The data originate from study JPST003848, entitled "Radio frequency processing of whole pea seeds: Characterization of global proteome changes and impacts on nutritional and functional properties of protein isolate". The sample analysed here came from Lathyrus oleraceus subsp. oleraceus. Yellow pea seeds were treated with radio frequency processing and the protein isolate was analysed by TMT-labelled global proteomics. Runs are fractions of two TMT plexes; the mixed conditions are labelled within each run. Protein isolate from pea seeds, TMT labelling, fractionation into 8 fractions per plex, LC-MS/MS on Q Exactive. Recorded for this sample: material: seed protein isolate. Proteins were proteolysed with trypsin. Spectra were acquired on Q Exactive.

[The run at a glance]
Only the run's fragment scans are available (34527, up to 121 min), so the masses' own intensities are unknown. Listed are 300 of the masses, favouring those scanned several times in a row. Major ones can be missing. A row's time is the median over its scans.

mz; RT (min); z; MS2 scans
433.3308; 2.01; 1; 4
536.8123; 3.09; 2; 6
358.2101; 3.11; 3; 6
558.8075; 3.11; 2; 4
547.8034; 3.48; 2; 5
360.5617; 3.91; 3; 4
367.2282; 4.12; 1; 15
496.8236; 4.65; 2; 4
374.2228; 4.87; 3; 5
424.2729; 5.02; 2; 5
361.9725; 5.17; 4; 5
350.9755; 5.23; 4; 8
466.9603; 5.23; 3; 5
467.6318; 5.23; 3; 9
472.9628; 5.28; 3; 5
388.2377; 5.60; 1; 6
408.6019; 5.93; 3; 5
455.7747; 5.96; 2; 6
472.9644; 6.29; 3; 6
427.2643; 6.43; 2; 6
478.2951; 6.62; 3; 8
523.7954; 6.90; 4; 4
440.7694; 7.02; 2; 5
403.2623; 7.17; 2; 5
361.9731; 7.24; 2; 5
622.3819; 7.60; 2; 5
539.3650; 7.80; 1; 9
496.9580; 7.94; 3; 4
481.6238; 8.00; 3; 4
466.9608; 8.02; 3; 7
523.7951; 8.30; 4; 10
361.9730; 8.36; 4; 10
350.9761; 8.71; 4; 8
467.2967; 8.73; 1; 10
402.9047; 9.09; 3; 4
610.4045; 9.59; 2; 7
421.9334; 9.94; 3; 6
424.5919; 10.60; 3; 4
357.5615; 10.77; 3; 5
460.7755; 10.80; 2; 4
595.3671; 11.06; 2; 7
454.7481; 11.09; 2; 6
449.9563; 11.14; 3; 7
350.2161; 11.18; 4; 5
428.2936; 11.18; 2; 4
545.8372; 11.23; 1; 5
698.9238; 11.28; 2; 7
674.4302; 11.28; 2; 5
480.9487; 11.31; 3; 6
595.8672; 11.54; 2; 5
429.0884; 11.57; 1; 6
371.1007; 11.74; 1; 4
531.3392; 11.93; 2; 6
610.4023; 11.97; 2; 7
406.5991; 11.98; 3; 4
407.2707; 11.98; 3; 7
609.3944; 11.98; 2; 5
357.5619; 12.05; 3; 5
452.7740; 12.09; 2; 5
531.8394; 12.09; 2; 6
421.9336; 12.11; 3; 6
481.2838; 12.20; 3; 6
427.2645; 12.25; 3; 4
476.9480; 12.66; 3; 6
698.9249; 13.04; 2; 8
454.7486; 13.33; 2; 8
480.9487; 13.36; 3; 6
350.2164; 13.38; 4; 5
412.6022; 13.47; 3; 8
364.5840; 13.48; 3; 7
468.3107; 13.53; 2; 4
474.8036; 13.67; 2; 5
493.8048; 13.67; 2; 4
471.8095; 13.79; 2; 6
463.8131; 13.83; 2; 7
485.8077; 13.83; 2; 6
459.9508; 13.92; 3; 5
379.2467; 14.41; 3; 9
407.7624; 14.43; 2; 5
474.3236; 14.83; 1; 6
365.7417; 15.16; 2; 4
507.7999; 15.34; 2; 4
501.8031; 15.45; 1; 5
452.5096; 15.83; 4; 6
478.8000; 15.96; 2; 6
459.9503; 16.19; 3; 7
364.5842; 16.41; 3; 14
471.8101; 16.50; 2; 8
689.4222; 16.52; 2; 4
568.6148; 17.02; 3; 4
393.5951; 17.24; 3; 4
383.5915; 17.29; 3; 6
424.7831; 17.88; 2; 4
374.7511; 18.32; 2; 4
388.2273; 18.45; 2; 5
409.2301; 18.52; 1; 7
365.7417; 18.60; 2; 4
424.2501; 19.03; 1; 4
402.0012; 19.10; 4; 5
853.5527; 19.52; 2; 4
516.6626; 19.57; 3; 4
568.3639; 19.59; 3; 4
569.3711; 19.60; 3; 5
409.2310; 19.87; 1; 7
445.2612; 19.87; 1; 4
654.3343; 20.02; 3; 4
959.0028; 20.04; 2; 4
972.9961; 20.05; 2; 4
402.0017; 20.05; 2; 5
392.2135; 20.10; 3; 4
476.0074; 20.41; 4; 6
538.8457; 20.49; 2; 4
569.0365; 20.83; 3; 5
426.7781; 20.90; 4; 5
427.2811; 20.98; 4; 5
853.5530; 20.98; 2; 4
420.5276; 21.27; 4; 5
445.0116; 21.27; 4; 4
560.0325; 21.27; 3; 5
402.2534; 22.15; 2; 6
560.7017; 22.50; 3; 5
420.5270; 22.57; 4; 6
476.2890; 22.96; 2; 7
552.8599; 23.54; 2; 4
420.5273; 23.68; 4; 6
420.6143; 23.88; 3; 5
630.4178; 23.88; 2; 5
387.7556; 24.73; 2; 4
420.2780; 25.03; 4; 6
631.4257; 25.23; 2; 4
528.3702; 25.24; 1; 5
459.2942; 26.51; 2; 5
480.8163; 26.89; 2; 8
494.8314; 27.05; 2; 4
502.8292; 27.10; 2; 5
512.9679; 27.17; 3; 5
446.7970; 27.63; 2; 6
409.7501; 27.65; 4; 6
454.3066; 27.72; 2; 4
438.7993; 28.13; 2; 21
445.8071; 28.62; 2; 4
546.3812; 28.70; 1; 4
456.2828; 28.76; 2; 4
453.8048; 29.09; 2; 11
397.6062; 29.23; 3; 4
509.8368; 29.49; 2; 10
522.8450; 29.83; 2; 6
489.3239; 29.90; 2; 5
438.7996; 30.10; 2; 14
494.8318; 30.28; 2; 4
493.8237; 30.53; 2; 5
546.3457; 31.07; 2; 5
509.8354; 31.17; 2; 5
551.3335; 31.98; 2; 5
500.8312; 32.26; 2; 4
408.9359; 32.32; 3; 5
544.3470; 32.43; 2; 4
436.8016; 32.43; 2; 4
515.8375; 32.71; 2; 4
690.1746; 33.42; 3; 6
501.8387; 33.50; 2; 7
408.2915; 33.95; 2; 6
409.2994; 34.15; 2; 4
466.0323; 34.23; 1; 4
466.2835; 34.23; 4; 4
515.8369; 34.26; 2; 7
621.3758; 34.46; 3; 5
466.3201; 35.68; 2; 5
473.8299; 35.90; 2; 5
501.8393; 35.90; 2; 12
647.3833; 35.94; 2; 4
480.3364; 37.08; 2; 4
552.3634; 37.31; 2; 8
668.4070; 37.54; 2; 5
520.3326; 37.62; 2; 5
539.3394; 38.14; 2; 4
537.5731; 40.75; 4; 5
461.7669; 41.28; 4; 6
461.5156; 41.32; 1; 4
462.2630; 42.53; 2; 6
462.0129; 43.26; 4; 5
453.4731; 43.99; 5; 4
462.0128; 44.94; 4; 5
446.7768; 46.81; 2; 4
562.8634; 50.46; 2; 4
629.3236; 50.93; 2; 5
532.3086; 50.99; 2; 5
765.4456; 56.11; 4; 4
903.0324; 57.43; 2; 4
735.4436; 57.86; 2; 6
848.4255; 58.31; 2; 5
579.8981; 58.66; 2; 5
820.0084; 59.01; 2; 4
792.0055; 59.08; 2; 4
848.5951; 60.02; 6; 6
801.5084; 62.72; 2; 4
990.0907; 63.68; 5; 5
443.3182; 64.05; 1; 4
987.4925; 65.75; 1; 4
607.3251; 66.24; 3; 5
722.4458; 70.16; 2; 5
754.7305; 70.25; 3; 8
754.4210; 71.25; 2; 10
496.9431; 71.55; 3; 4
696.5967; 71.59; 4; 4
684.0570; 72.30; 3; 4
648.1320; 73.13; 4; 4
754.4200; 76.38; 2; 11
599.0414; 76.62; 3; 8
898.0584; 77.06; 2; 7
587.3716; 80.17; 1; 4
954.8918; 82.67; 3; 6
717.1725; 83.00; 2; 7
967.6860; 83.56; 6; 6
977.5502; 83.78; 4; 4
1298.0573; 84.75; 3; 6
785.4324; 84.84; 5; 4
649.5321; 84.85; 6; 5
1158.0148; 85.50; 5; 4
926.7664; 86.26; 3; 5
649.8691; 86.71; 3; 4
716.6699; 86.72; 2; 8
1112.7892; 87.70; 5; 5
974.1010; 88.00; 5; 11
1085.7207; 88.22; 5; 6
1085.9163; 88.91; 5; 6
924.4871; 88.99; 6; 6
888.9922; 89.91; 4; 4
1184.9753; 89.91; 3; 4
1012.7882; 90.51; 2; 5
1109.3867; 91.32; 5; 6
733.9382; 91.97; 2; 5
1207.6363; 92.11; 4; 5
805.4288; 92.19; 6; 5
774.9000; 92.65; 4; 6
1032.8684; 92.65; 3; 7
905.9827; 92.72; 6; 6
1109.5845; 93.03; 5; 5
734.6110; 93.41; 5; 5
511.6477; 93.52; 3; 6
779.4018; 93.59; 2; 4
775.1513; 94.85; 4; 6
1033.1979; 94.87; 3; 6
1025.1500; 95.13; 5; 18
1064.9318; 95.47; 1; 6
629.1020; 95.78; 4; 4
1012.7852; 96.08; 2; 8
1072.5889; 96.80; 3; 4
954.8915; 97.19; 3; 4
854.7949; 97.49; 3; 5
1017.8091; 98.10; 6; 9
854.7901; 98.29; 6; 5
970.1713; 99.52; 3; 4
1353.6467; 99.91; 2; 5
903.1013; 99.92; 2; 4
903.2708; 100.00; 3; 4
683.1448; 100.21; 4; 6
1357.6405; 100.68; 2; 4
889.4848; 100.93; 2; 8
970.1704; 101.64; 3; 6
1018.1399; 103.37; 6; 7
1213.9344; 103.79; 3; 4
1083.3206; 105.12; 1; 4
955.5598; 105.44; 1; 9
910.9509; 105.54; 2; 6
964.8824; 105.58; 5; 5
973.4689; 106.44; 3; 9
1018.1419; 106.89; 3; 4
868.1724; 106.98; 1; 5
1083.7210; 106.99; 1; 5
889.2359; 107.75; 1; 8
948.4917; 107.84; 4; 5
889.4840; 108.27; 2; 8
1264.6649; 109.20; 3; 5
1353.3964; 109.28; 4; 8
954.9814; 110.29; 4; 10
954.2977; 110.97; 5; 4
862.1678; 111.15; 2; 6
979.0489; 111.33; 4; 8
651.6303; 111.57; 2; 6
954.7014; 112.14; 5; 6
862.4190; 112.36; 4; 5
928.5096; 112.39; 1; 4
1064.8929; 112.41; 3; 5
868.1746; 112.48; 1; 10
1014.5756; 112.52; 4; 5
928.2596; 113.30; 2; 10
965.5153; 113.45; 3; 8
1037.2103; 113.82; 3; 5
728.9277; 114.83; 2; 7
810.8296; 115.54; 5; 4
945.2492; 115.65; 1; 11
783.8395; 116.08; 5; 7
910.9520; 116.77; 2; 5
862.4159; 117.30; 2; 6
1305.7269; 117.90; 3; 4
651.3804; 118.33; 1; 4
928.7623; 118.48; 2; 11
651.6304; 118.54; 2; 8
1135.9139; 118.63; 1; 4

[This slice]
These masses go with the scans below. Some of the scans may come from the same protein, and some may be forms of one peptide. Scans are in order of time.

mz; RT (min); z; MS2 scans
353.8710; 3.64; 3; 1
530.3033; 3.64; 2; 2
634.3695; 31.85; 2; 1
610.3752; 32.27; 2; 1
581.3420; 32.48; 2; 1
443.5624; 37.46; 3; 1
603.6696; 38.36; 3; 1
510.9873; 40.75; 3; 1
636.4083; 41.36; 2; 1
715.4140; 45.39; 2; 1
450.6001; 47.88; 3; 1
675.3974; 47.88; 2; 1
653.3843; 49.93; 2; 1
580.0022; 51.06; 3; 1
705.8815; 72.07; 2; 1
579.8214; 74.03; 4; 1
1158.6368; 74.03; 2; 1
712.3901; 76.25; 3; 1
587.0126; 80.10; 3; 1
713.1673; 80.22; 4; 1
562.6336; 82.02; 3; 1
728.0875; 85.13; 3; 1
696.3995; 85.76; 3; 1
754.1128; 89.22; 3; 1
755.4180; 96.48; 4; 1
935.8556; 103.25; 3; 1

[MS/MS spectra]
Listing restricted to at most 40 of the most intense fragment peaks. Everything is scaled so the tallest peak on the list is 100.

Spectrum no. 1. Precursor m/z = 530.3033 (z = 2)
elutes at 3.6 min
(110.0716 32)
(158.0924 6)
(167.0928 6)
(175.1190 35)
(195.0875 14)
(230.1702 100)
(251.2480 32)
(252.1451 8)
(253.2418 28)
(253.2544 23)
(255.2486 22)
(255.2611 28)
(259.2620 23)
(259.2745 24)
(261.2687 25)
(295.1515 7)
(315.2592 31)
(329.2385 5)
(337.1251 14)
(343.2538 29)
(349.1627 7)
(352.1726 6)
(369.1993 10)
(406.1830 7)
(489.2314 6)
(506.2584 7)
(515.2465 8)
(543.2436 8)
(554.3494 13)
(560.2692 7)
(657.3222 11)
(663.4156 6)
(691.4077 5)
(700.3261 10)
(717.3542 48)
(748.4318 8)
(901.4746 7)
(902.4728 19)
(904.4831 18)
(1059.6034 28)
Top hit: (+229.16)-LPNHGHR (0.99)
Explained peaks: [(110.0716, "immonium H"), (158.0924, "y_1-NH3"), (175.1190, "y_1"), (230.1702, "whole tag"), (295.1515, "y_2-NH3"), (315.2592, "a_1"), (343.2538, "b_1"), (349.1627, "int PNH"), (352.1726, "y_3-NH3"), (369.1993, "y_3"), (406.1830, "int PNHG"), (489.2314, "y_4-NH3"), (506.2584, "y_4"), (543.2436, "int PNHGH"), (554.3494, "b_3"), (663.4156, "a_4"), (691.4077, "b_4"), (700.3261, "y_6-NH3"), (717.3542, "y_6"), (748.4318, "b_5"), (1059.6034, "precursor")]

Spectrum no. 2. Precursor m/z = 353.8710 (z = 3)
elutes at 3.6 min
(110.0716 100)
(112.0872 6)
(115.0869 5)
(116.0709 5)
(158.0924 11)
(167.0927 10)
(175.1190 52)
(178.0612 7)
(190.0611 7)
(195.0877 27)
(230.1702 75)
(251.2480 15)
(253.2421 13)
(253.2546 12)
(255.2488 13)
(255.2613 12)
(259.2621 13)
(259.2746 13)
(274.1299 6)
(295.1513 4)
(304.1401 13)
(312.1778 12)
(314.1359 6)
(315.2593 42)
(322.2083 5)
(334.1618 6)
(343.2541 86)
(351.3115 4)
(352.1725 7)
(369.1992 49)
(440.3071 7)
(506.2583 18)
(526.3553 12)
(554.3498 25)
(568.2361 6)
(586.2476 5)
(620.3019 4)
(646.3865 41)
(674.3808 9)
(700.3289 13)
Same neutral mass as scan 1, at another charge and at about the same time. Recurring here: that scan's b_1, b_3, y_1, y_3 and y_4.
Top hit: (+229.16)-LPNHGHR (0.99)
Explained peaks: [(110.0716, "immonium H"), (112.0872, "immonium R-NH3"), (158.0924, "y_1-NH3"), (167.0927, "int HG-CO"), (175.1190, "y_1"), (195.0877, "int HG"), (230.1702, "whole tag"), (295.1513, "y_2-NH3"), (312.1778, "y_2"), (315.2593, "a_1"), (343.2541, "b_1"), (352.1725, "y_3-NH3"), (369.1992, "y_3"), (440.3071, "b_2"), (506.2583, "y_4"), (526.3553, "a_3"), (554.3498, "b_3"), (620.3019, "y_5"), (674.3808, "b_4-NH3"), (700.3289, "y_6-NH3")]

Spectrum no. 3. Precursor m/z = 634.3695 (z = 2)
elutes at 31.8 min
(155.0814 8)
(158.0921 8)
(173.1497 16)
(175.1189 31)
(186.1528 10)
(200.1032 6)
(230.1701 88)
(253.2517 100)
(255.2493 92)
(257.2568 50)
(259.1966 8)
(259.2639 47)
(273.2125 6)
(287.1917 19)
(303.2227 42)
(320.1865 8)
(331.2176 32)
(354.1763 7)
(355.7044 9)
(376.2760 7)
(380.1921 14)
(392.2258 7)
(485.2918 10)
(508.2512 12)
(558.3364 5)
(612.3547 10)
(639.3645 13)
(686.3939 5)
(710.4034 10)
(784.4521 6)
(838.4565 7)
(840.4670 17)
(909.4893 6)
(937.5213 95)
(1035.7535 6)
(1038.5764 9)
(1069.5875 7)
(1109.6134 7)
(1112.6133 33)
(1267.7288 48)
Top hit: (+229.16)-TPGPGAQAALR (0.99)
Explained peaks: [(158.0921, "y_1-NH3"), (175.1189, "y_1"), (230.1701, "whole tag"), (303.2227, "a_1"), (331.2176, "b_1"), (354.1763, "int PGAQ"), (380.1921, "int PGPGA"), (392.2258, "y_8(2+)"), (485.2918, "b_3"), (508.2512, "int PGPGAQ"), (558.3364, "y_5"), (639.3645, "b_5"), (686.3939, "y_7"), (710.4034, "b_6"), (838.4565, "b_7"), (840.4670, "y_9"), (937.5213, "y_10"), (1267.7288, "precursor")]

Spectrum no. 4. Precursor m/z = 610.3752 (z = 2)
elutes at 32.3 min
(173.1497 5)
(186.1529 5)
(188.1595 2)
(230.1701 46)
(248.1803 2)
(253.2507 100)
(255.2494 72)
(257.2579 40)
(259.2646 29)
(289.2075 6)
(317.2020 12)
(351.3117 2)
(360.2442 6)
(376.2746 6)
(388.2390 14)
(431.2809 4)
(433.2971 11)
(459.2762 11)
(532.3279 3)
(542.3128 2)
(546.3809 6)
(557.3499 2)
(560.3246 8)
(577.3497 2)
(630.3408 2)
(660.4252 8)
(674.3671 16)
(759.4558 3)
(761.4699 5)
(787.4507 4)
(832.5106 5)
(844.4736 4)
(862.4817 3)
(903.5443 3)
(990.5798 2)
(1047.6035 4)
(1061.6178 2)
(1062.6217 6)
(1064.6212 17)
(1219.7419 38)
Top hit: (+229.16)-SAATNLGK(+229.16) (0.99)
Explained peaks: [(230.1701, "whole tag"), (289.2075, "a_1"), (317.2020, "b_1"), (360.2442, "a_2"), (376.2746, "y_1"), (388.2390, "b_2"), (431.2809, "a_3"), (433.2971, "y_2"), (459.2762, "b_3"), (532.3279, "a_4"), (542.3128, "b_4-H2O"), (546.3809, "y_3"), (560.3246, "b_4"), (660.4252, "y_4"), (674.3671, "b_5"), (759.4558, "a_6"), (761.4699, "y_5"), (787.4507, "b_6"), (832.5106, "y_6"), (844.4736, "b_7"), (903.5443, "y_7"), (1219.7419, "precursor")]

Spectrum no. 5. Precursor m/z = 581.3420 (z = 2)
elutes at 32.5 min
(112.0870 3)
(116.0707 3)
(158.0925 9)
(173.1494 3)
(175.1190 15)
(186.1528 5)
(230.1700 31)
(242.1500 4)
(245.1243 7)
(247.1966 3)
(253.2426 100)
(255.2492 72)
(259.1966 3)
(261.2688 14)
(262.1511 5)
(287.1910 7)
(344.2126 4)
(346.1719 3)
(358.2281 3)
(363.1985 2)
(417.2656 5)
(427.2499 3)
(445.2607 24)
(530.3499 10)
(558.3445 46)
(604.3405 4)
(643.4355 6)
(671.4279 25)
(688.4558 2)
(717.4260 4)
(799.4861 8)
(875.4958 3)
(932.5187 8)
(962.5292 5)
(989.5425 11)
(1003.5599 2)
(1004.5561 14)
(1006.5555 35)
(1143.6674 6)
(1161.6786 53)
Top hit: (+229.16)-GGTLLQTSR (0.99)
Explained peaks: [(112.0870, "immonium R-NH3"), (158.0925, "y_1-NH3"), (175.1190, "y_1"), (230.1700, "whole tag"), (245.1243, "y_2-NH3"), (259.1966, "a_1"), (262.1511, "y_2"), (287.1910, "b_1"), (344.2126, "b_2"), (346.1719, "y_3-NH3"), (363.1985, "y_3"), (417.2656, "a_3"), (427.2499, "b_3-H2O"), (445.2607, "b_3"), (530.3499, "a_4"), (558.3445, "b_4"), (604.3405, "y_5"), (643.4355, "a_5"), (671.4279, "b_5"), (717.4260, "y_6"), (799.4861, "b_6"), (875.4958, "y_8"), (1161.6786, "precursor")]

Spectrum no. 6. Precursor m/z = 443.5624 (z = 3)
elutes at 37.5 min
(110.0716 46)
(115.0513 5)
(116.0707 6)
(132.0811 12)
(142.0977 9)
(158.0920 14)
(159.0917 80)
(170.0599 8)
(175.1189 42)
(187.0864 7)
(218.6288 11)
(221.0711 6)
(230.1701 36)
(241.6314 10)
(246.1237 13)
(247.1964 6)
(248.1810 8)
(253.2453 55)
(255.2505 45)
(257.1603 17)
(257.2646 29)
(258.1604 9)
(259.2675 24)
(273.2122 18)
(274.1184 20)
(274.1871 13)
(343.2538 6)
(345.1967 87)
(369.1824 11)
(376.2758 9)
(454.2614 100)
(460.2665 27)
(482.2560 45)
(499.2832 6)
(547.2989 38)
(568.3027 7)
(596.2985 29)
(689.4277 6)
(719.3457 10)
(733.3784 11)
Top hit: (+229.16)-DHNWSWVR (0.99)
Explained peaks: [(110.0716, "immonium H"), (158.0920, "y_1-NH3"), (159.0917, "immonium W"), (175.1189, "y_1"), (230.1701, "whole tag"), (241.6314, "b_2(2+)"), (246.1237, "int WS-CO"), (257.1603, "y_2-NH3"), (274.1184, "int WS"), (274.1871, "y_2"), (345.1967, "b_1"), (454.2614, "a_2"), (460.2665, "y_3"), (482.2560, "b_2"), (547.2989, "y_4"), (568.3027, "a_3"), (596.2985, "b_3"), (733.3784, "y_5")]

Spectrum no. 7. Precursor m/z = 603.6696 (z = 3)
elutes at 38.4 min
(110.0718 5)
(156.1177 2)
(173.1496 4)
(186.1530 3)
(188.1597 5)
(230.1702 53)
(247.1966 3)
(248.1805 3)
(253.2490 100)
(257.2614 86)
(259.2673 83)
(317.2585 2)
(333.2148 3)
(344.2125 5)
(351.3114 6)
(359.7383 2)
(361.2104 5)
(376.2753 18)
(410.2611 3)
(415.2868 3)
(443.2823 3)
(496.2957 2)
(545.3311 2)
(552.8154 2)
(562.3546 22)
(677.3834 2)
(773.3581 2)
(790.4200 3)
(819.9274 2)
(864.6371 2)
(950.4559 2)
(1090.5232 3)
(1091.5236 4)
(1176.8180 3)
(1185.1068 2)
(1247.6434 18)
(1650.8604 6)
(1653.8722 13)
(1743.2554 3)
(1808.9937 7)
Top hit: (+229.16)-MK(+229.16)EGNNDWK(+229.16) (0.99)
Explained peaks: [(230.1702, "whole tag"), (333.2148, "a_1"), (359.7383, "b_2(2+)"), (361.2104, "b_1"), (376.2753, "y_1"), (545.3311, "y_2-NH3"), (562.3546, "y_2"), (677.3834, "y_3"), (1091.5236, "y_7"), (1247.6434, "b_7"), (1808.9937, "precursor")]

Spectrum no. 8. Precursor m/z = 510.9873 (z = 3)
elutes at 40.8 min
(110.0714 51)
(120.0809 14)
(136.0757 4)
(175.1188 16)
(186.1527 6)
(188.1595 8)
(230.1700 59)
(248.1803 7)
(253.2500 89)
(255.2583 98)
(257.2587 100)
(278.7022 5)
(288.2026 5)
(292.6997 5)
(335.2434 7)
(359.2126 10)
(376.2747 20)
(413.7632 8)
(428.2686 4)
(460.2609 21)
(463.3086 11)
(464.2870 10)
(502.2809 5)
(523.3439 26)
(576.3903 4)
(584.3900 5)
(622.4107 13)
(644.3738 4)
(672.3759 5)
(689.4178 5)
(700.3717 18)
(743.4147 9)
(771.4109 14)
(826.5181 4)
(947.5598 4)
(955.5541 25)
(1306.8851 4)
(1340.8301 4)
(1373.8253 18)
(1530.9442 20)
Top hit: (+229.16)-IGALLEESIK(+229.16) (0.45)
Explained peaks: [(230.1700, "whole tag"), (376.2747, "y_1"), (576.3903, "y_3"), (584.3900, "b_4"), (826.5181, "b_6"), (947.5598, "y_6"), (955.5541, "b_7"), (1530.9442, "precursor")]

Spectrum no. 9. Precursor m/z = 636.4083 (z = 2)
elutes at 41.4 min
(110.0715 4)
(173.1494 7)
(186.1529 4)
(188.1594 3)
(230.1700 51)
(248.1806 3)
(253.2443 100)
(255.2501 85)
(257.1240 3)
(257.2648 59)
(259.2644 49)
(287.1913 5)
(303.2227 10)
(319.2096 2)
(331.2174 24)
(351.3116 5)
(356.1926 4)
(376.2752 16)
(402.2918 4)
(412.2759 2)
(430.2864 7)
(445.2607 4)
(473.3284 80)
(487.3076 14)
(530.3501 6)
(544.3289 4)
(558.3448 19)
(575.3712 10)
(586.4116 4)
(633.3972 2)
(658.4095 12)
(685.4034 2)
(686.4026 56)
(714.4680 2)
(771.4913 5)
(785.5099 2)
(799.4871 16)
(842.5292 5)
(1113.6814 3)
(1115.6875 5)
Top hit: (+229.16)-SLQQIPK(+229.16) (0.99)
Explained peaks: [(230.1700, "whole tag"), (376.2752, "y_1"), (402.2918, "a_2"), (412.2759, "b_2-H2O"), (430.2864, "b_2"), (473.3284, "y_2"), (530.3501, "a_3"), (558.3448, "b_3"), (586.4116, "y_3"), (658.4095, "a_4"), (686.4026, "b_4"), (714.4680, "y_4"), (771.4913, "a_5"), (799.4871, "b_5"), (842.5292, "y_5")]

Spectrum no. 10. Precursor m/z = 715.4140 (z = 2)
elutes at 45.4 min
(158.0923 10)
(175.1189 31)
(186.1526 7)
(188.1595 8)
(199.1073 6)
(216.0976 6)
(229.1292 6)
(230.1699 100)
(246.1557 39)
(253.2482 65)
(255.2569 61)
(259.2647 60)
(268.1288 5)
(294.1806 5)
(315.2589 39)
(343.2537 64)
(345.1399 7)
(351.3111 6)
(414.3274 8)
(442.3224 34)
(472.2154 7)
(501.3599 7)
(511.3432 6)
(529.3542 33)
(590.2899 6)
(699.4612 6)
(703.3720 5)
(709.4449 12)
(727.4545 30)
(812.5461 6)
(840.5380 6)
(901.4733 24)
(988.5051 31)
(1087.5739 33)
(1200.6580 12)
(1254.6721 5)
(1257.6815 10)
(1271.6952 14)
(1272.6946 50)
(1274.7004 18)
Top hit: (+229.16)-LVSPTITNEAR (0.99)
Explained peaks: [(158.0923, "y_1-NH3"), (175.1189, "y_1"), (199.1073, "int PT"), (216.0976, "int TN"), (229.1292, "y_2-NH3"), (230.1699, "whole tag"), (246.1557, "y_2"), (315.2589, "a_1"), (343.2537, "b_1"), (345.1399, "int TNE"), (414.3274, "a_2"), (442.3224, "b_2"), (472.2154, "y_4-NH3"), (501.3599, "a_3"), (511.3432, "b_3-H2O"), (529.3542, "b_3"), (590.2899, "y_5"), (699.4612, "a_5"), (703.3720, "y_6"), (709.4449, "b_5-H2O"), (727.4545, "b_5"), (812.5461, "a_6"), (840.5380, "b_6"), (901.4733, "y_8"), (988.5051, "y_9"), (1087.5739, "y_10")]

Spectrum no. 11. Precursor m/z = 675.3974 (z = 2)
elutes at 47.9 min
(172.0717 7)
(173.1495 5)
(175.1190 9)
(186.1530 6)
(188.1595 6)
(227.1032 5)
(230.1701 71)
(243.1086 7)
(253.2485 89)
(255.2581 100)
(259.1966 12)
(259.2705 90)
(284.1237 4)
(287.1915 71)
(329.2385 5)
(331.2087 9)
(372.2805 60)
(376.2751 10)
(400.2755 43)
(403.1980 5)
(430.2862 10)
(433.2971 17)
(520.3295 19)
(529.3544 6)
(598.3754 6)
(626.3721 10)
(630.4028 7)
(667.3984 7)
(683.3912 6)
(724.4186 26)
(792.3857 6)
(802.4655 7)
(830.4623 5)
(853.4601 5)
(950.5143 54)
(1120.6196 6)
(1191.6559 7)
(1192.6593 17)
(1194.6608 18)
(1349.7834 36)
Top hit: (+229.16)-GLPEGFSGK(+229.16) (0.99)
Explained peaks: [(230.1701, "whole tag"), (259.1966, "a_1"), (284.1237, "int PEG"), (287.1915, "b_1"), (372.2805, "a_2"), (376.2751, "y_1"), (400.2755, "b_2"), (433.2971, "y_2"), (520.3295, "y_3"), (598.3754, "a_4"), (626.3721, "b_4"), (667.3984, "y_4"), (683.3912, "b_5"), (724.4186, "y_5"), (802.4655, "a_6"), (830.4623, "b_6"), (853.4601, "y_6"), (950.5143, "y_7"), (1349.7834, "precursor")]

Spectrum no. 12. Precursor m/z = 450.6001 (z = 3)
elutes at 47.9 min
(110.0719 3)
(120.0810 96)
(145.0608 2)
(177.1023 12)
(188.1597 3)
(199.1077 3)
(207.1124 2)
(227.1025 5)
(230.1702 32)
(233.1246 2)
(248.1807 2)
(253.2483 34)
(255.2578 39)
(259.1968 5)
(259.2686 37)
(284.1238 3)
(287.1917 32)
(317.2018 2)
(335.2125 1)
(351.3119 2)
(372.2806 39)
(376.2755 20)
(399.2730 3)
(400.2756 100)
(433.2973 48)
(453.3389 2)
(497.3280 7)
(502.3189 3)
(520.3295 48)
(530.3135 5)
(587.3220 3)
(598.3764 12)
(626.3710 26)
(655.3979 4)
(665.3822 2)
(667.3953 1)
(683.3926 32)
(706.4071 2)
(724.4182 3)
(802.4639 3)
The same neutral mass as scan 11, in a different charge state and at about the same time. Recurring here: scan 11's b_2, b_4, b_5, y_1, y_2, y_3, y_4 and y_5.
Top hit: (+229.16)-GLPEGFSGK(+229.16) (0.99)
Explained peaks: [(120.0810, "immonium F"), (145.0608, "int SG"), (199.1077, "int PE-CO"), (227.1025, "int PE"), (230.1702, "whole tag"), (259.1968, "a_1"), (284.1238, "int PEG"), (287.1917, "b_1"), (372.2806, "a_2"), (376.2755, "y_1"), (400.2756, "b_2"), (433.2973, "y_2"), (497.3280, "b_3"), (502.3189, "y_3-H2O"), (520.3295, "y_3"), (598.3764, "a_4"), (626.3710, "b_4"), (655.3979, "a_5"), (665.3822, "b_5-H2O"), (667.3953, "y_4"), (683.3926, "b_5"), (706.4071, "y_5-H2O"), (724.4182, "y_5")]

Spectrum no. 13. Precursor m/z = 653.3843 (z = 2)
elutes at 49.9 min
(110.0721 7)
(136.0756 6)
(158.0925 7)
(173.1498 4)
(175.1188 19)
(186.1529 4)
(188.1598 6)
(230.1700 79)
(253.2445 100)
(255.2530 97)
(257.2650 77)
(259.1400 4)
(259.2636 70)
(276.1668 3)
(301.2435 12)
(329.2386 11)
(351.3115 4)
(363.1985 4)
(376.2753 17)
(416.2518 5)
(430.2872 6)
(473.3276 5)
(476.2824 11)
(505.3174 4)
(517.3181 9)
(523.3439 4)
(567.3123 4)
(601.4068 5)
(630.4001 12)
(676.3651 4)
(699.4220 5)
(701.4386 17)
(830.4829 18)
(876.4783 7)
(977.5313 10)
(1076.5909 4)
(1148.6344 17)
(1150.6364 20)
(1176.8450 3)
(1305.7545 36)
Top hit: (+229.16)-VTSLAELSTR (0.99)
Explained peaks: [(158.0925, "y_1-NH3"), (175.1188, "y_1"), (230.1700, "whole tag"), (259.1400, "y_2-NH3"), (276.1668, "y_2"), (301.2435, "a_1"), (329.2386, "b_1"), (363.1985, "y_3"), (430.2872, "b_2"), (476.2824, "y_4"), (517.3181, "b_3"), (630.4001, "b_4"), (676.3651, "y_6"), (701.4386, "b_5"), (830.4829, "b_6"), (876.4783, "y_8"), (977.5313, "y_9"), (1305.7545, "precursor")]

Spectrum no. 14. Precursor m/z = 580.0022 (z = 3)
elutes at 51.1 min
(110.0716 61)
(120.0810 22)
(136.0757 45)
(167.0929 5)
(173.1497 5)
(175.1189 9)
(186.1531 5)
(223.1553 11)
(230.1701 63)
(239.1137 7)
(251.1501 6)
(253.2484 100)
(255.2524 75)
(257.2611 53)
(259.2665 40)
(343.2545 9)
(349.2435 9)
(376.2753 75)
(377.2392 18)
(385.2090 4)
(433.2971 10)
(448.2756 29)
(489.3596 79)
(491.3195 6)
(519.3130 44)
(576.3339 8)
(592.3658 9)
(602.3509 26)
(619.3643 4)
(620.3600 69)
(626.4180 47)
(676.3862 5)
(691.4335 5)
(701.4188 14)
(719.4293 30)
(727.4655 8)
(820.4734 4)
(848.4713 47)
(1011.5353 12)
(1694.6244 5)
Top hit: (+229.16)-FAATVEYTHLK(+229.16) (0.99)
Explained peaks: [(110.0716, "immonium H"), (120.0810, "immonium F"), (136.0757, "immonium Y"), (223.1553, "int HL-CO"), (230.1701, "whole tag"), (239.1137, "int TH"), (251.1501, "int HL"), (349.2435, "a_1"), (376.2753, "y_1"), (377.2392, "b_1"), (448.2756, "b_2"), (489.3596, "y_2"), (491.3195, "a_3"), (519.3130, "b_3"), (592.3658, "a_4"), (602.3509, "b_4-H2O"), (620.3600, "b_4"), (626.4180, "y_3"), (691.4335, "a_5"), (701.4188, "b_5-H2O"), (719.4293, "b_5"), (727.4655, "y_4"), (820.4734, "a_6"), (848.4713, "b_6"), (1011.5353, "b_7")]

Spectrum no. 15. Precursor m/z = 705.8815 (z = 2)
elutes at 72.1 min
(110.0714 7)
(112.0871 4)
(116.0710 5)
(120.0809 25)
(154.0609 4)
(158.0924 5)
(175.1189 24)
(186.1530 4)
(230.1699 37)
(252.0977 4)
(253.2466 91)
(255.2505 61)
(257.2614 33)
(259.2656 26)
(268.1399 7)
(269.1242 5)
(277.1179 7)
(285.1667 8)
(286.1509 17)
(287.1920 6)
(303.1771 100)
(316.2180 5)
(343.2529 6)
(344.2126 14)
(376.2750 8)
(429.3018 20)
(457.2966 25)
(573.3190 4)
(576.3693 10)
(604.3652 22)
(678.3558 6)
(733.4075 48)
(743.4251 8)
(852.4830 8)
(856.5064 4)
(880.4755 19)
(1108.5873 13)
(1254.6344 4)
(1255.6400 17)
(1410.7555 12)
Top hit: (+229.16)-GGLFEFLDQR (0.99)
Explained peaks: [(112.0871, "immonium R-NH3"), (120.0809, "immonium F"), (158.0924, "y_1-NH3"), (175.1189, "y_1"), (230.1699, "whole tag"), (277.1179, "int FE"), (285.1667, "y_2-H2O"), (286.1509, "y_2-NH3"), (287.1920, "b_1"), (303.1771, "y_2"), (316.2180, "a_2"), (344.2126, "b_2"), (429.3018, "a_3"), (457.2966, "b_3"), (576.3693, "a_4"), (604.3652, "b_4"), (678.3558, "y_5"), (733.4075, "b_5"), (852.4830, "a_6"), (880.4755, "b_6"), (1108.5873, "b_8"), (1410.7555, "precursor")]

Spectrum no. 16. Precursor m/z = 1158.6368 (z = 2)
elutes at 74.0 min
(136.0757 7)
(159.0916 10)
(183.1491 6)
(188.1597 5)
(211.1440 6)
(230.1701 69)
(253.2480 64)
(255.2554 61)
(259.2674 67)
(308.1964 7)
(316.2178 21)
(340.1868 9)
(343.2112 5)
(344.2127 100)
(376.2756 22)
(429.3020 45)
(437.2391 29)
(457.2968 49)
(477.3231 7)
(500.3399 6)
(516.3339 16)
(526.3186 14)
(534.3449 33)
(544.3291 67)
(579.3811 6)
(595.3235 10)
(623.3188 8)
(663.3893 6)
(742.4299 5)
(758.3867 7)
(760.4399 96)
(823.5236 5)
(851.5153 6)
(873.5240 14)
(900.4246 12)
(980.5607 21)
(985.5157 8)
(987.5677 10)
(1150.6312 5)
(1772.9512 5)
Top hit: (+229.16)-NISPPLEWYNLPEGTK(+229.16) (0.99)
Explained peaks: [(136.0757, "immonium Y"), (159.0916, "immonium W"), (183.1491, "int PL-CO"), (211.1440, "int PL"), (230.1701, "whole tag"), (308.1964, "int PPL"), (316.2178, "a_1"), (340.1868, "int PLE"), (344.2127, "b_1"), (376.2756, "y_1"), (429.3020, "a_2"), (437.2391, "int PPLE"), (457.2968, "b_2"), (477.3231, "y_2"), (516.3339, "a_3"), (526.3186, "b_3-H2O"), (534.3449, "y_3"), (544.3291, "b_3"), (623.3188, "int PPLEW"), (663.3893, "y_4"), (742.4299, "y_5-H2O"), (760.4399, "y_5"), (823.5236, "a_6"), (851.5153, "b_6"), (873.5240, "y_6"), (980.5607, "b_7"), (987.5677, "y_7"), (1150.6312, "y_8"), (1772.9512, "y_13")]

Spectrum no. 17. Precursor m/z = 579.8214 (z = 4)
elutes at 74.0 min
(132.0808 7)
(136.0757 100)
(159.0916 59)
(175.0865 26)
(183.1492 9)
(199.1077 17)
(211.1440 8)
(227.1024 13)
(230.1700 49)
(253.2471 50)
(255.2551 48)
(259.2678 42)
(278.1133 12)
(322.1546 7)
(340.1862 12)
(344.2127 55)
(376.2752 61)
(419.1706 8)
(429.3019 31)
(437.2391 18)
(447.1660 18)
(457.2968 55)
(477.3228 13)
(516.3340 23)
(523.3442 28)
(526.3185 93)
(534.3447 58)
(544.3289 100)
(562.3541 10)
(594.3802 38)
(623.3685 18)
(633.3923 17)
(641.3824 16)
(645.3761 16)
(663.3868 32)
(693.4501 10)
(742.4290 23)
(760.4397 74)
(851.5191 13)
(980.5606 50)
Same neutral mass as scan 16, in a different charge state and at about the same time. Shared peaks include scan 16's b_3, b_6, b_7, y_1, y_2, y_3, y_4 and y_5.
Top hit: (+229.16)-NISPPLEWYNLPEGTK(+229.16) (0.99)
Explained peaks: [(136.0757, "immonium Y"), (159.0916, "immonium W"), (183.1492, "int PL-CO"), (199.1077, "int PE-CO"), (211.1440, "int PL"), (227.1024, "int PE"), (230.1700, "whole tag"), (278.1133, "int YN"), (340.1862, "int PLE"), (344.2127, "b_1"), (376.2752, "y_1"), (429.3019, "a_2"), (437.2391, "int PPLE"), (457.2968, "b_2"), (477.3228, "y_2"), (516.3340, "a_3"), (526.3185, "b_3-H2O"), (534.3447, "y_3"), (544.3289, "b_3"), (623.3685, "b_4-H2O"), (641.3824, "b_4"), (645.3761, "y_4-H2O"), (663.3868, "y_4"), (742.4290, "y_5-H2O"), (760.4397, "y_5"), (851.5191, "b_6"), (980.5606, "b_7")]

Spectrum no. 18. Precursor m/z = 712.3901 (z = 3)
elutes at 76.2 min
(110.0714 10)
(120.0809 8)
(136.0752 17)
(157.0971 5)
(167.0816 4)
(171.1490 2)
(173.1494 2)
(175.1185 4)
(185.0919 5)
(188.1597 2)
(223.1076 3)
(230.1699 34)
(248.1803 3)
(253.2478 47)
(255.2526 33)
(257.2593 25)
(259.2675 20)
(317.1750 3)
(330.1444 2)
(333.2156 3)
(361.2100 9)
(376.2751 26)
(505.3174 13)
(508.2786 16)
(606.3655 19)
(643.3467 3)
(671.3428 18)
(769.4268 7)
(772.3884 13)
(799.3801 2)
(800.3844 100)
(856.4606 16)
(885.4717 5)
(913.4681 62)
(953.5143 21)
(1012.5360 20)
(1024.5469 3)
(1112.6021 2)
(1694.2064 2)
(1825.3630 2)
Top hit: (+229.16)-MFYEIVVAPSYTEK(+229.16) (0.99)
Explained peaks: [(120.0809, "immonium F"), (136.0752, "immonium Y"), (157.0971, "int PS-CO"), (167.0816, "int PS-H2O"), (185.0919, "int PS"), (230.1699, "whole tag"), (333.2156, "a_1"), (361.2100, "b_1"), (376.2751, "y_1"), (505.3174, "y_2"), (508.2786, "b_2"), (606.3655, "y_3"), (643.3467, "a_3"), (671.3428, "b_3"), (769.4268, "y_4"), (772.3884, "a_4"), (800.3844, "b_4"), (856.4606, "y_5"), (885.4717, "a_5"), (913.4681, "b_5"), (953.5143, "y_6"), (1012.5360, "b_6"), (1024.5469, "y_7")]

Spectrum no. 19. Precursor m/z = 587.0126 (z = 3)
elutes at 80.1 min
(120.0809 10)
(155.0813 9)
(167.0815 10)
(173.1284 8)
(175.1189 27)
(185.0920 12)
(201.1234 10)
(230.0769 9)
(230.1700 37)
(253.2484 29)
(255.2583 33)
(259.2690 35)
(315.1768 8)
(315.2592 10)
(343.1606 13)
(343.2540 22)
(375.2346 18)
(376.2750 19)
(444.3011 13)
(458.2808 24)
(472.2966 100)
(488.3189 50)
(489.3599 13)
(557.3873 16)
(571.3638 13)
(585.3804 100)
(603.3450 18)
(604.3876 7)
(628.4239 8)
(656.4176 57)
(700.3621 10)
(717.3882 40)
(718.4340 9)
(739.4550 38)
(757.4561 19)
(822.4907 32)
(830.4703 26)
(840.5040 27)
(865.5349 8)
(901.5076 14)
Top hit: (+229.16)-LELATTALNDLSLR (0.99)
Explained peaks: [(173.1284, "int LS-CO"), (175.1189, "y_1"), (201.1234, "int LS"), (230.0769, "int ND"), (230.1700, "whole tag"), (315.2592, "a_1"), (343.1606, "int LND"), (343.2540, "b_1"), (375.2346, "y_3"), (444.3011, "a_2"), (472.2966, "b_2"), (488.3189, "y_4"), (557.3873, "a_3"), (585.3804, "b_3"), (603.3450, "y_5"), (628.4239, "a_4"), (656.4176, "b_4"), (700.3621, "y_6-NH3"), (717.3882, "y_6"), (739.4550, "b_5-H2O"), (830.4703, "y_7"), (840.5040, "b_6-H2O"), (901.5076, "y_8")]

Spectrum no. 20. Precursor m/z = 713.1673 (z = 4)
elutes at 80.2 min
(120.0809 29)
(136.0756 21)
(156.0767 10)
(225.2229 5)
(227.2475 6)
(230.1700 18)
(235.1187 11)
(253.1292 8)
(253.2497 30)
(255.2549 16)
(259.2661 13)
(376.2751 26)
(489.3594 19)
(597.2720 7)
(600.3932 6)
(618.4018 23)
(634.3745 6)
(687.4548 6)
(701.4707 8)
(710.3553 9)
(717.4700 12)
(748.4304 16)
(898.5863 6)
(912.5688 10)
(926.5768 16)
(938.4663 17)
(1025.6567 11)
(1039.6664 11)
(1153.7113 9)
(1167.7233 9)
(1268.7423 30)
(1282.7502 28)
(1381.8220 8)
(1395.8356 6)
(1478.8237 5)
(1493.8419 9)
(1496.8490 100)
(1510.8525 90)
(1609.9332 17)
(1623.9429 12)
Top hit: (+229.16)-K(+229.16)NPQVQDLDIFVNYVEIK(+229.16) (0.75)
Explained peaks: [(120.0809, "immonium F"), (136.0756, "immonium Y"), (230.1700, "whole tag"), (376.2751, "y_1"), (489.3594, "y_2"), (600.3932, "y_3-H2O"), (618.4018, "y_3"), (701.4707, "b_2"), (717.4700, "y_4"), (898.5863, "a_4"), (926.5768, "b_4"), (1025.6567, "b_5"), (1153.7113, "b_6"), (1268.7423, "b_7"), (1381.8220, "b_8"), (1496.8490, "b_9"), (1609.9332, "b_10")]

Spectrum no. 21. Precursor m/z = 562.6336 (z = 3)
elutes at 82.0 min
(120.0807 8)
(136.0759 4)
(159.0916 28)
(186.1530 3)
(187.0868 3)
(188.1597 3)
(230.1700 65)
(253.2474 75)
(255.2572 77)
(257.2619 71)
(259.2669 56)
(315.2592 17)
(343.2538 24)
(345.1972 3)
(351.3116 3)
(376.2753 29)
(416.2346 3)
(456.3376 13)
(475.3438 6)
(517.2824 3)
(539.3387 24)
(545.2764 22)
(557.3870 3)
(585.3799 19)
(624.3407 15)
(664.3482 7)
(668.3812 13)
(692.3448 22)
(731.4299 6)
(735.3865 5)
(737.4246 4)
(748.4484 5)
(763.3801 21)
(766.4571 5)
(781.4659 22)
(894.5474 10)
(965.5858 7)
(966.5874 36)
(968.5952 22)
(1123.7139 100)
Top hit: [+229.1629]-DAEFAWLC[+45.9877]VK[+229.1629] (0.90)
Explained peaks: [(120.0807, "immonium F"), (159.0916, "immonium W"), (230.1700, "whole tag"), (345.1972, "b_1"), (376.2753, "y_1"), (416.2346, "b_2"), (475.3438, "y_2"), (517.2824, "a_3"), (545.2764, "b_3"), (624.3407, "y_3"), (664.3482, "a_4"), (692.3448, "b_4"), (735.3865, "a_5"), (737.4246, "y_4"), (763.3801, "b_5")]

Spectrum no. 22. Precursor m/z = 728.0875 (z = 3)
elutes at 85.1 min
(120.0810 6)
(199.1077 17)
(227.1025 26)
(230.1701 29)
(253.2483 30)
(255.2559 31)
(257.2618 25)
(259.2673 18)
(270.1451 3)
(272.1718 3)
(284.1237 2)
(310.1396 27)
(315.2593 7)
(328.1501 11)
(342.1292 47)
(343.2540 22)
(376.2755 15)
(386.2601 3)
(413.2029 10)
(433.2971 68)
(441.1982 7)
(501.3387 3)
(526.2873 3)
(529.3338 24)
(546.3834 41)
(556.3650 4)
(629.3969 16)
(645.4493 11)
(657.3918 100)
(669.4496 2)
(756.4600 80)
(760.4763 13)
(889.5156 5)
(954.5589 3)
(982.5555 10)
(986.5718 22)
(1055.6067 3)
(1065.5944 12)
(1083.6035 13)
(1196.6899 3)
Top hit: (+229.16)-LWQVPETLPEDVLGK(+229.16) (0.99)
Explained peaks: [(199.1077, "int PE-CO"), (227.1025, "int PE"), (230.1701, "whole tag"), (310.1396, "int PET-H2O"), (315.2593, "a_1"), (328.1501, "int PET"), (342.1292, "int PED"), (343.2540, "b_1"), (376.2755, "y_1"), (433.2971, "y_2"), (441.1982, "int PEDV"), (501.3387, "a_2"), (529.3338, "b_2"), (546.3834, "y_3"), (629.3969, "a_3"), (645.4493, "y_4"), (657.3918, "b_3"), (756.4600, "b_4"), (760.4763, "y_5"), (889.5156, "y_6"), (954.5589, "a_6"), (982.5555, "b_6"), (986.5718, "y_7"), (1055.6067, "a_7"), (1065.5944, "b_7-H2O"), (1083.6035, "b_7"), (1196.6899, "b_8")]

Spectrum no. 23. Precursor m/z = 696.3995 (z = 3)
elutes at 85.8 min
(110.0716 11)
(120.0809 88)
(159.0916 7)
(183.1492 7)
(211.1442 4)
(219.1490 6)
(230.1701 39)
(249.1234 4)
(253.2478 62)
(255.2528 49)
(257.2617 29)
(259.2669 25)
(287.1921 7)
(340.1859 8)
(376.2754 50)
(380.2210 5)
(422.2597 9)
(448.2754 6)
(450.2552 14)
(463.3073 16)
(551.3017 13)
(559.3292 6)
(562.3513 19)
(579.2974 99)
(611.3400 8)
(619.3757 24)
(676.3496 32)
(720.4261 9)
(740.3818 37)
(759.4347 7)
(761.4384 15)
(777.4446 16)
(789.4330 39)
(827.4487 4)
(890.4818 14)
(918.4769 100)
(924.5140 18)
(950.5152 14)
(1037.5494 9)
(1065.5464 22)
Top hit: (+229.16)-AFYEPILVTDFVSK(+229.16) (0.85)
Explained peaks: [(120.0809, "immonium F"), (230.1701, "whole tag"), (340.1859, "int EPI"), (376.2754, "y_1"), (448.2754, "b_2"), (463.3073, "y_2"), (611.3400, "b_3"), (740.3818, "b_4"), (950.5152, "b_6")]

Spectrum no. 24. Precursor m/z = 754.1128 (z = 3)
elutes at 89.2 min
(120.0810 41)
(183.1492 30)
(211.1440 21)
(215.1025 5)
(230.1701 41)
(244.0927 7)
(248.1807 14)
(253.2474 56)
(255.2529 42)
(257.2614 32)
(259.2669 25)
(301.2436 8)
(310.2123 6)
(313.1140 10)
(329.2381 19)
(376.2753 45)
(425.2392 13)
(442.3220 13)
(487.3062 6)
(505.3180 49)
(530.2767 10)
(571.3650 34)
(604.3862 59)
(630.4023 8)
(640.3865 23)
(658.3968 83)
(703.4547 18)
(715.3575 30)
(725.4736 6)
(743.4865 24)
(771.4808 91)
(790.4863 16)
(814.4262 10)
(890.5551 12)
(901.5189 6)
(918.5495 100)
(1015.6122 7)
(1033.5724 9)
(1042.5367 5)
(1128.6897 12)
Top hit: (+229.16)-VLESIFPIVDQSVVEK(+229.16) (0.99)
Explained peaks: [(120.0810, "immonium F"), (183.1492, "int PI-CO"), (211.1440, "int PI"), (215.1025, "int VD"), (230.1701, "whole tag"), (244.0927, "int DQ"), (301.2436, "a_1"), (310.2123, "int PIV"), (329.2381, "b_1"), (376.2753, "y_1"), (425.2392, "int PIVD"), (442.3220, "b_2"), (487.3062, "y_2-H2O"), (505.3180, "y_2"), (571.3650, "b_3"), (604.3862, "y_3"), (630.4023, "a_4"), (640.3865, "b_4-H2O"), (658.3968, "b_4"), (703.4547, "y_4"), (743.4865, "a_5"), (771.4808, "b_5"), (790.4863, "y_5"), (890.5551, "a_6"), (901.5189, "y_6-NH3"), (918.5495, "b_6"), (1033.5724, "y_7"), (1128.6897, "b_8")]

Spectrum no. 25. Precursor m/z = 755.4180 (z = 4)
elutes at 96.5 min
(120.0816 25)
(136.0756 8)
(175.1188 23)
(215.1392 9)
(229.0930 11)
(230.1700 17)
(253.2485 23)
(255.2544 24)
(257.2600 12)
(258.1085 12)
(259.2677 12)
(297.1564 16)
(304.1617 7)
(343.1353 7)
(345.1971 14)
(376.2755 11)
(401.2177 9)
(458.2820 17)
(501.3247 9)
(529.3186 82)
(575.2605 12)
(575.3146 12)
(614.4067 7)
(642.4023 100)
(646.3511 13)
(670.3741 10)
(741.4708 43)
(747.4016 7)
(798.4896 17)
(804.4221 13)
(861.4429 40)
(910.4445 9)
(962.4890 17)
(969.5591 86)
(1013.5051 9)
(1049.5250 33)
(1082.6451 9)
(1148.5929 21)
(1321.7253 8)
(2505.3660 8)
Top hit: (+229.16)-DLALVGNGLQELGFTIVSTGGTASALER (0.99)
Explained peaks: [(120.0816, "immonium F"), (175.1188, "y_1"), (215.1392, "int TI"), (229.0930, "int GNG"), (230.1700, "whole tag"), (258.1085, "int QE"), (304.1617, "y_2"), (345.1971, "b_1"), (458.2820, "b_2"), (501.3247, "a_3"), (529.3186, "b_3"), (575.3146, "y_5"), (614.4067, "a_4"), (642.4023, "b_4"), (646.3511, "y_6"), (741.4708, "b_5"), (747.4016, "y_7"), (798.4896, "b_6"), (804.4221, "y_8"), (861.4429, "y_9"), (962.4890, "y_10"), (969.5591, "b_8"), (1049.5250, "y_11"), (1082.6451, "b_9"), (1148.5929, "y_12"), (1321.7253, "b_11-H2O")]

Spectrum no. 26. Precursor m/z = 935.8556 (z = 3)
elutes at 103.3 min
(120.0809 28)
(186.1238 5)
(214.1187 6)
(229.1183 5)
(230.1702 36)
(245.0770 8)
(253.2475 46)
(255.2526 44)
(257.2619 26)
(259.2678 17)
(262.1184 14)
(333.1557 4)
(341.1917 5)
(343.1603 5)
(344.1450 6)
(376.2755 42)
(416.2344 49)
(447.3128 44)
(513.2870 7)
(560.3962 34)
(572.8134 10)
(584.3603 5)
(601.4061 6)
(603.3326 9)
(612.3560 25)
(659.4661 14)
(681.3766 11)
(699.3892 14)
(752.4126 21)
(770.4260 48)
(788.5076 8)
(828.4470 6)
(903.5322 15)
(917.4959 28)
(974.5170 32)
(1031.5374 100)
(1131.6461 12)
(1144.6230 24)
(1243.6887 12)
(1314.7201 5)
Top hit: (+229.16)-ADPVSAFGGIVAFNVEVDEVLAK(+229.16) (0.99)
Explained peaks: [(120.0809, "immonium F"), (186.1238, "int NV-CO"), (214.1187, "int NV"), (229.1183, "int VE"), (230.1702, "whole tag"), (245.0770, "int DE"), (262.1184, "int FN"), (333.1557, "int AFN"), (343.1603, "int NVE"), (344.1450, "int EVD"), (376.2755, "y_1"), (416.2344, "b_2"), (447.3128, "y_2"), (513.2870, "b_3"), (560.3962, "y_3"), (584.3603, "a_4"), (612.3560, "b_4"), (659.4661, "y_4"), (681.3766, "b_5-H2O"), (699.3892, "b_5"), (752.4126, "b_6-H2O"), (770.4260, "b_6"), (788.5076, "y_5"), (903.5322, "y_6"), (917.4959, "b_7"), (974.5170, "b_8"), (1031.5374, "b_9"), (1131.6461, "y_8"), (1144.6230, "b_10"), (1243.6887, "b_11"), (1314.7201, "b_12")]

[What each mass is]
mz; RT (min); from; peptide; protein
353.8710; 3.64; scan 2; (+229.16)-LPNHGHR; Uncharacterized protein (A0A9D5A3S9)
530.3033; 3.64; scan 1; (+229.16)-LPNHGHR; Uncharacterized protein (A0A9D5A3S9)
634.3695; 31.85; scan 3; (+229.16)-TPGPGAQAALR; 40S ribosomal protein S14 (A0A9D5H085)
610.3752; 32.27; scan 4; (+229.16)-SAATNLGK(+229.16); Phosphatase PP2A regulatory subunit A/Splicing factor 3B subunit 1-like HEAT repeat domain-containing protein (A0A9D4WGY5)
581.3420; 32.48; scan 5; (+229.16)-GGTLLQTSR; PFK
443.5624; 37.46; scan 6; (+229.16)-DHNWSWVR; PFK
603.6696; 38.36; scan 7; (+229.16)-MK(+229.16)EGNNDWK(+229.16); Uncharacterized protein (A0A9D5A3S9)
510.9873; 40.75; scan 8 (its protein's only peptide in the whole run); (+229.16)-IGALLEESIK(+229.16) (only a guess); Uncharacterized protein (A0A9D5ABR8), if the peptide is right (rests on one peptide)
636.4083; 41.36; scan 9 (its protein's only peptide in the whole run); (+229.16)-SLQQIPK(+229.16); Transmembrane protein (A0A9D4YJ04) (rests on one peptide)
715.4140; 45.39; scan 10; (+229.16)-LVSPTITNEAR; Uncharacterized protein (A0A9D5A3S9)
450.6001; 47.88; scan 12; (+229.16)-GLPEGFSGK(+229.16); Uncharacterized protein (A0A9D5A3S9)
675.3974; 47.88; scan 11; (+229.16)-GLPEGFSGK(+229.16); Uncharacterized protein (A0A9D5A3S9)
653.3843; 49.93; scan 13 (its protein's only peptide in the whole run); (+229.16)-VTSLAELSTR; PB1 domain-containing protein (A0A9D5A842) (rests on one peptide)
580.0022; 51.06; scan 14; (+229.16)-FAATVEYTHLK(+229.16); Phosphatase PP2A regulatory subunit A/Splicing factor 3B subunit 1-like HEAT repeat domain-containing protein (A0A9D4WGY5)
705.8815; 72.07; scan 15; (+229.16)-GGLFEFLDQR; PFK
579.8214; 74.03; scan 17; (+229.16)-NISPPLEWYNLPEGTK(+229.16); Uncharacterized protein (A0A9D5A3S9)
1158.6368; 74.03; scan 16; (+229.16)-NISPPLEWYNLPEGTK(+229.16); Uncharacterized protein (A0A9D5A3S9)
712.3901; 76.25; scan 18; (+229.16)-MFYEIVVAPSYTEK(+229.16); MGS-like domain-containing protein (A0A9D5AKZ2)
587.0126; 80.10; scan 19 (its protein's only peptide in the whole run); (+229.16)-LELATTALNDLSLR; Prefoldin subunit 5 (A0A9D4WFD6) (rests on one peptide)
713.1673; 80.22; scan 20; (+229.16)-K(+229.16)NPQVQDLDIFVNYVEIK(+229.16) (uncertain); -
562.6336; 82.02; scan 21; [+229.1629]-DAEFAWLC[+45.9877]VK[+229.1629]; MGS-like domain-containing protein (A0A9D5AKZ2)
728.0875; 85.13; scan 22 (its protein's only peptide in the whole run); (+229.16)-LWQVPETLPEDVLGK(+229.16); NAD(P)H dehydrogenase (quinone) (A0A9D4VPG2) (rests on one peptide)
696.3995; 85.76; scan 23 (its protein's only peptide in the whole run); (+229.16)-AFYEPILVTDFVSK(+229.16); Argonaute 5 (A0A9D4VSM6) (rests on one peptide)
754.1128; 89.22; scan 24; (+229.16)-VLESIFPIVDQSVVEK(+229.16); Phosphatase PP2A regulatory subunit A/Splicing factor 3B subunit 1-like HEAT repeat domain-containing protein (A0A9D4WGY5)
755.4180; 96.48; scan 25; (+229.16)-DLALVGNGLQELGFTIVSTGGTASALER; MGS-like domain-containing protein (A0A9D5AKZ2)
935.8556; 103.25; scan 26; (+229.16)-ADPVSAFGGIVAFNVEVDEVLAK(+229.16); MGS-like domain-containing protein (A0A9D5AKZ2)

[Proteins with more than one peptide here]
- Scans 1, 2, 7, 10, 11, 12, 16 and 17: 5 peptides of Uncharacterized protein (KIW84_076665, A0A9D5A3S9). These scans cover residues 11-21, 36-51, 86-94, 105-113 and 122-128 of its 169 residues.
- Scans 4, 14 and 24: 3 peptides of Phosphatase PP2A regulatory subunit A/Splicing factor 3B subunit 1-like HEAT repeat domain-containing protein (KIW84_066139, A0A9D4WGY5). These scans cover residues 182-200 and 537-552 of its 587 residues.
- Scans 5, 6 and 15: 3 peptides of ATP-dependent 6-phosphofructokinase (PFK, A0A9D5AMG6). These scans cover residues 153-161, 294-303 and 435-442 of its 453 residues.
- Scans 18, 21, 25 and 26: 4 peptides of MGS-like domain-containing protein (KIW84_056180, A0A9D5AKZ2). These scans cover residues 91-118, 376-398, 413-426 and 490-499 of its 602 residues.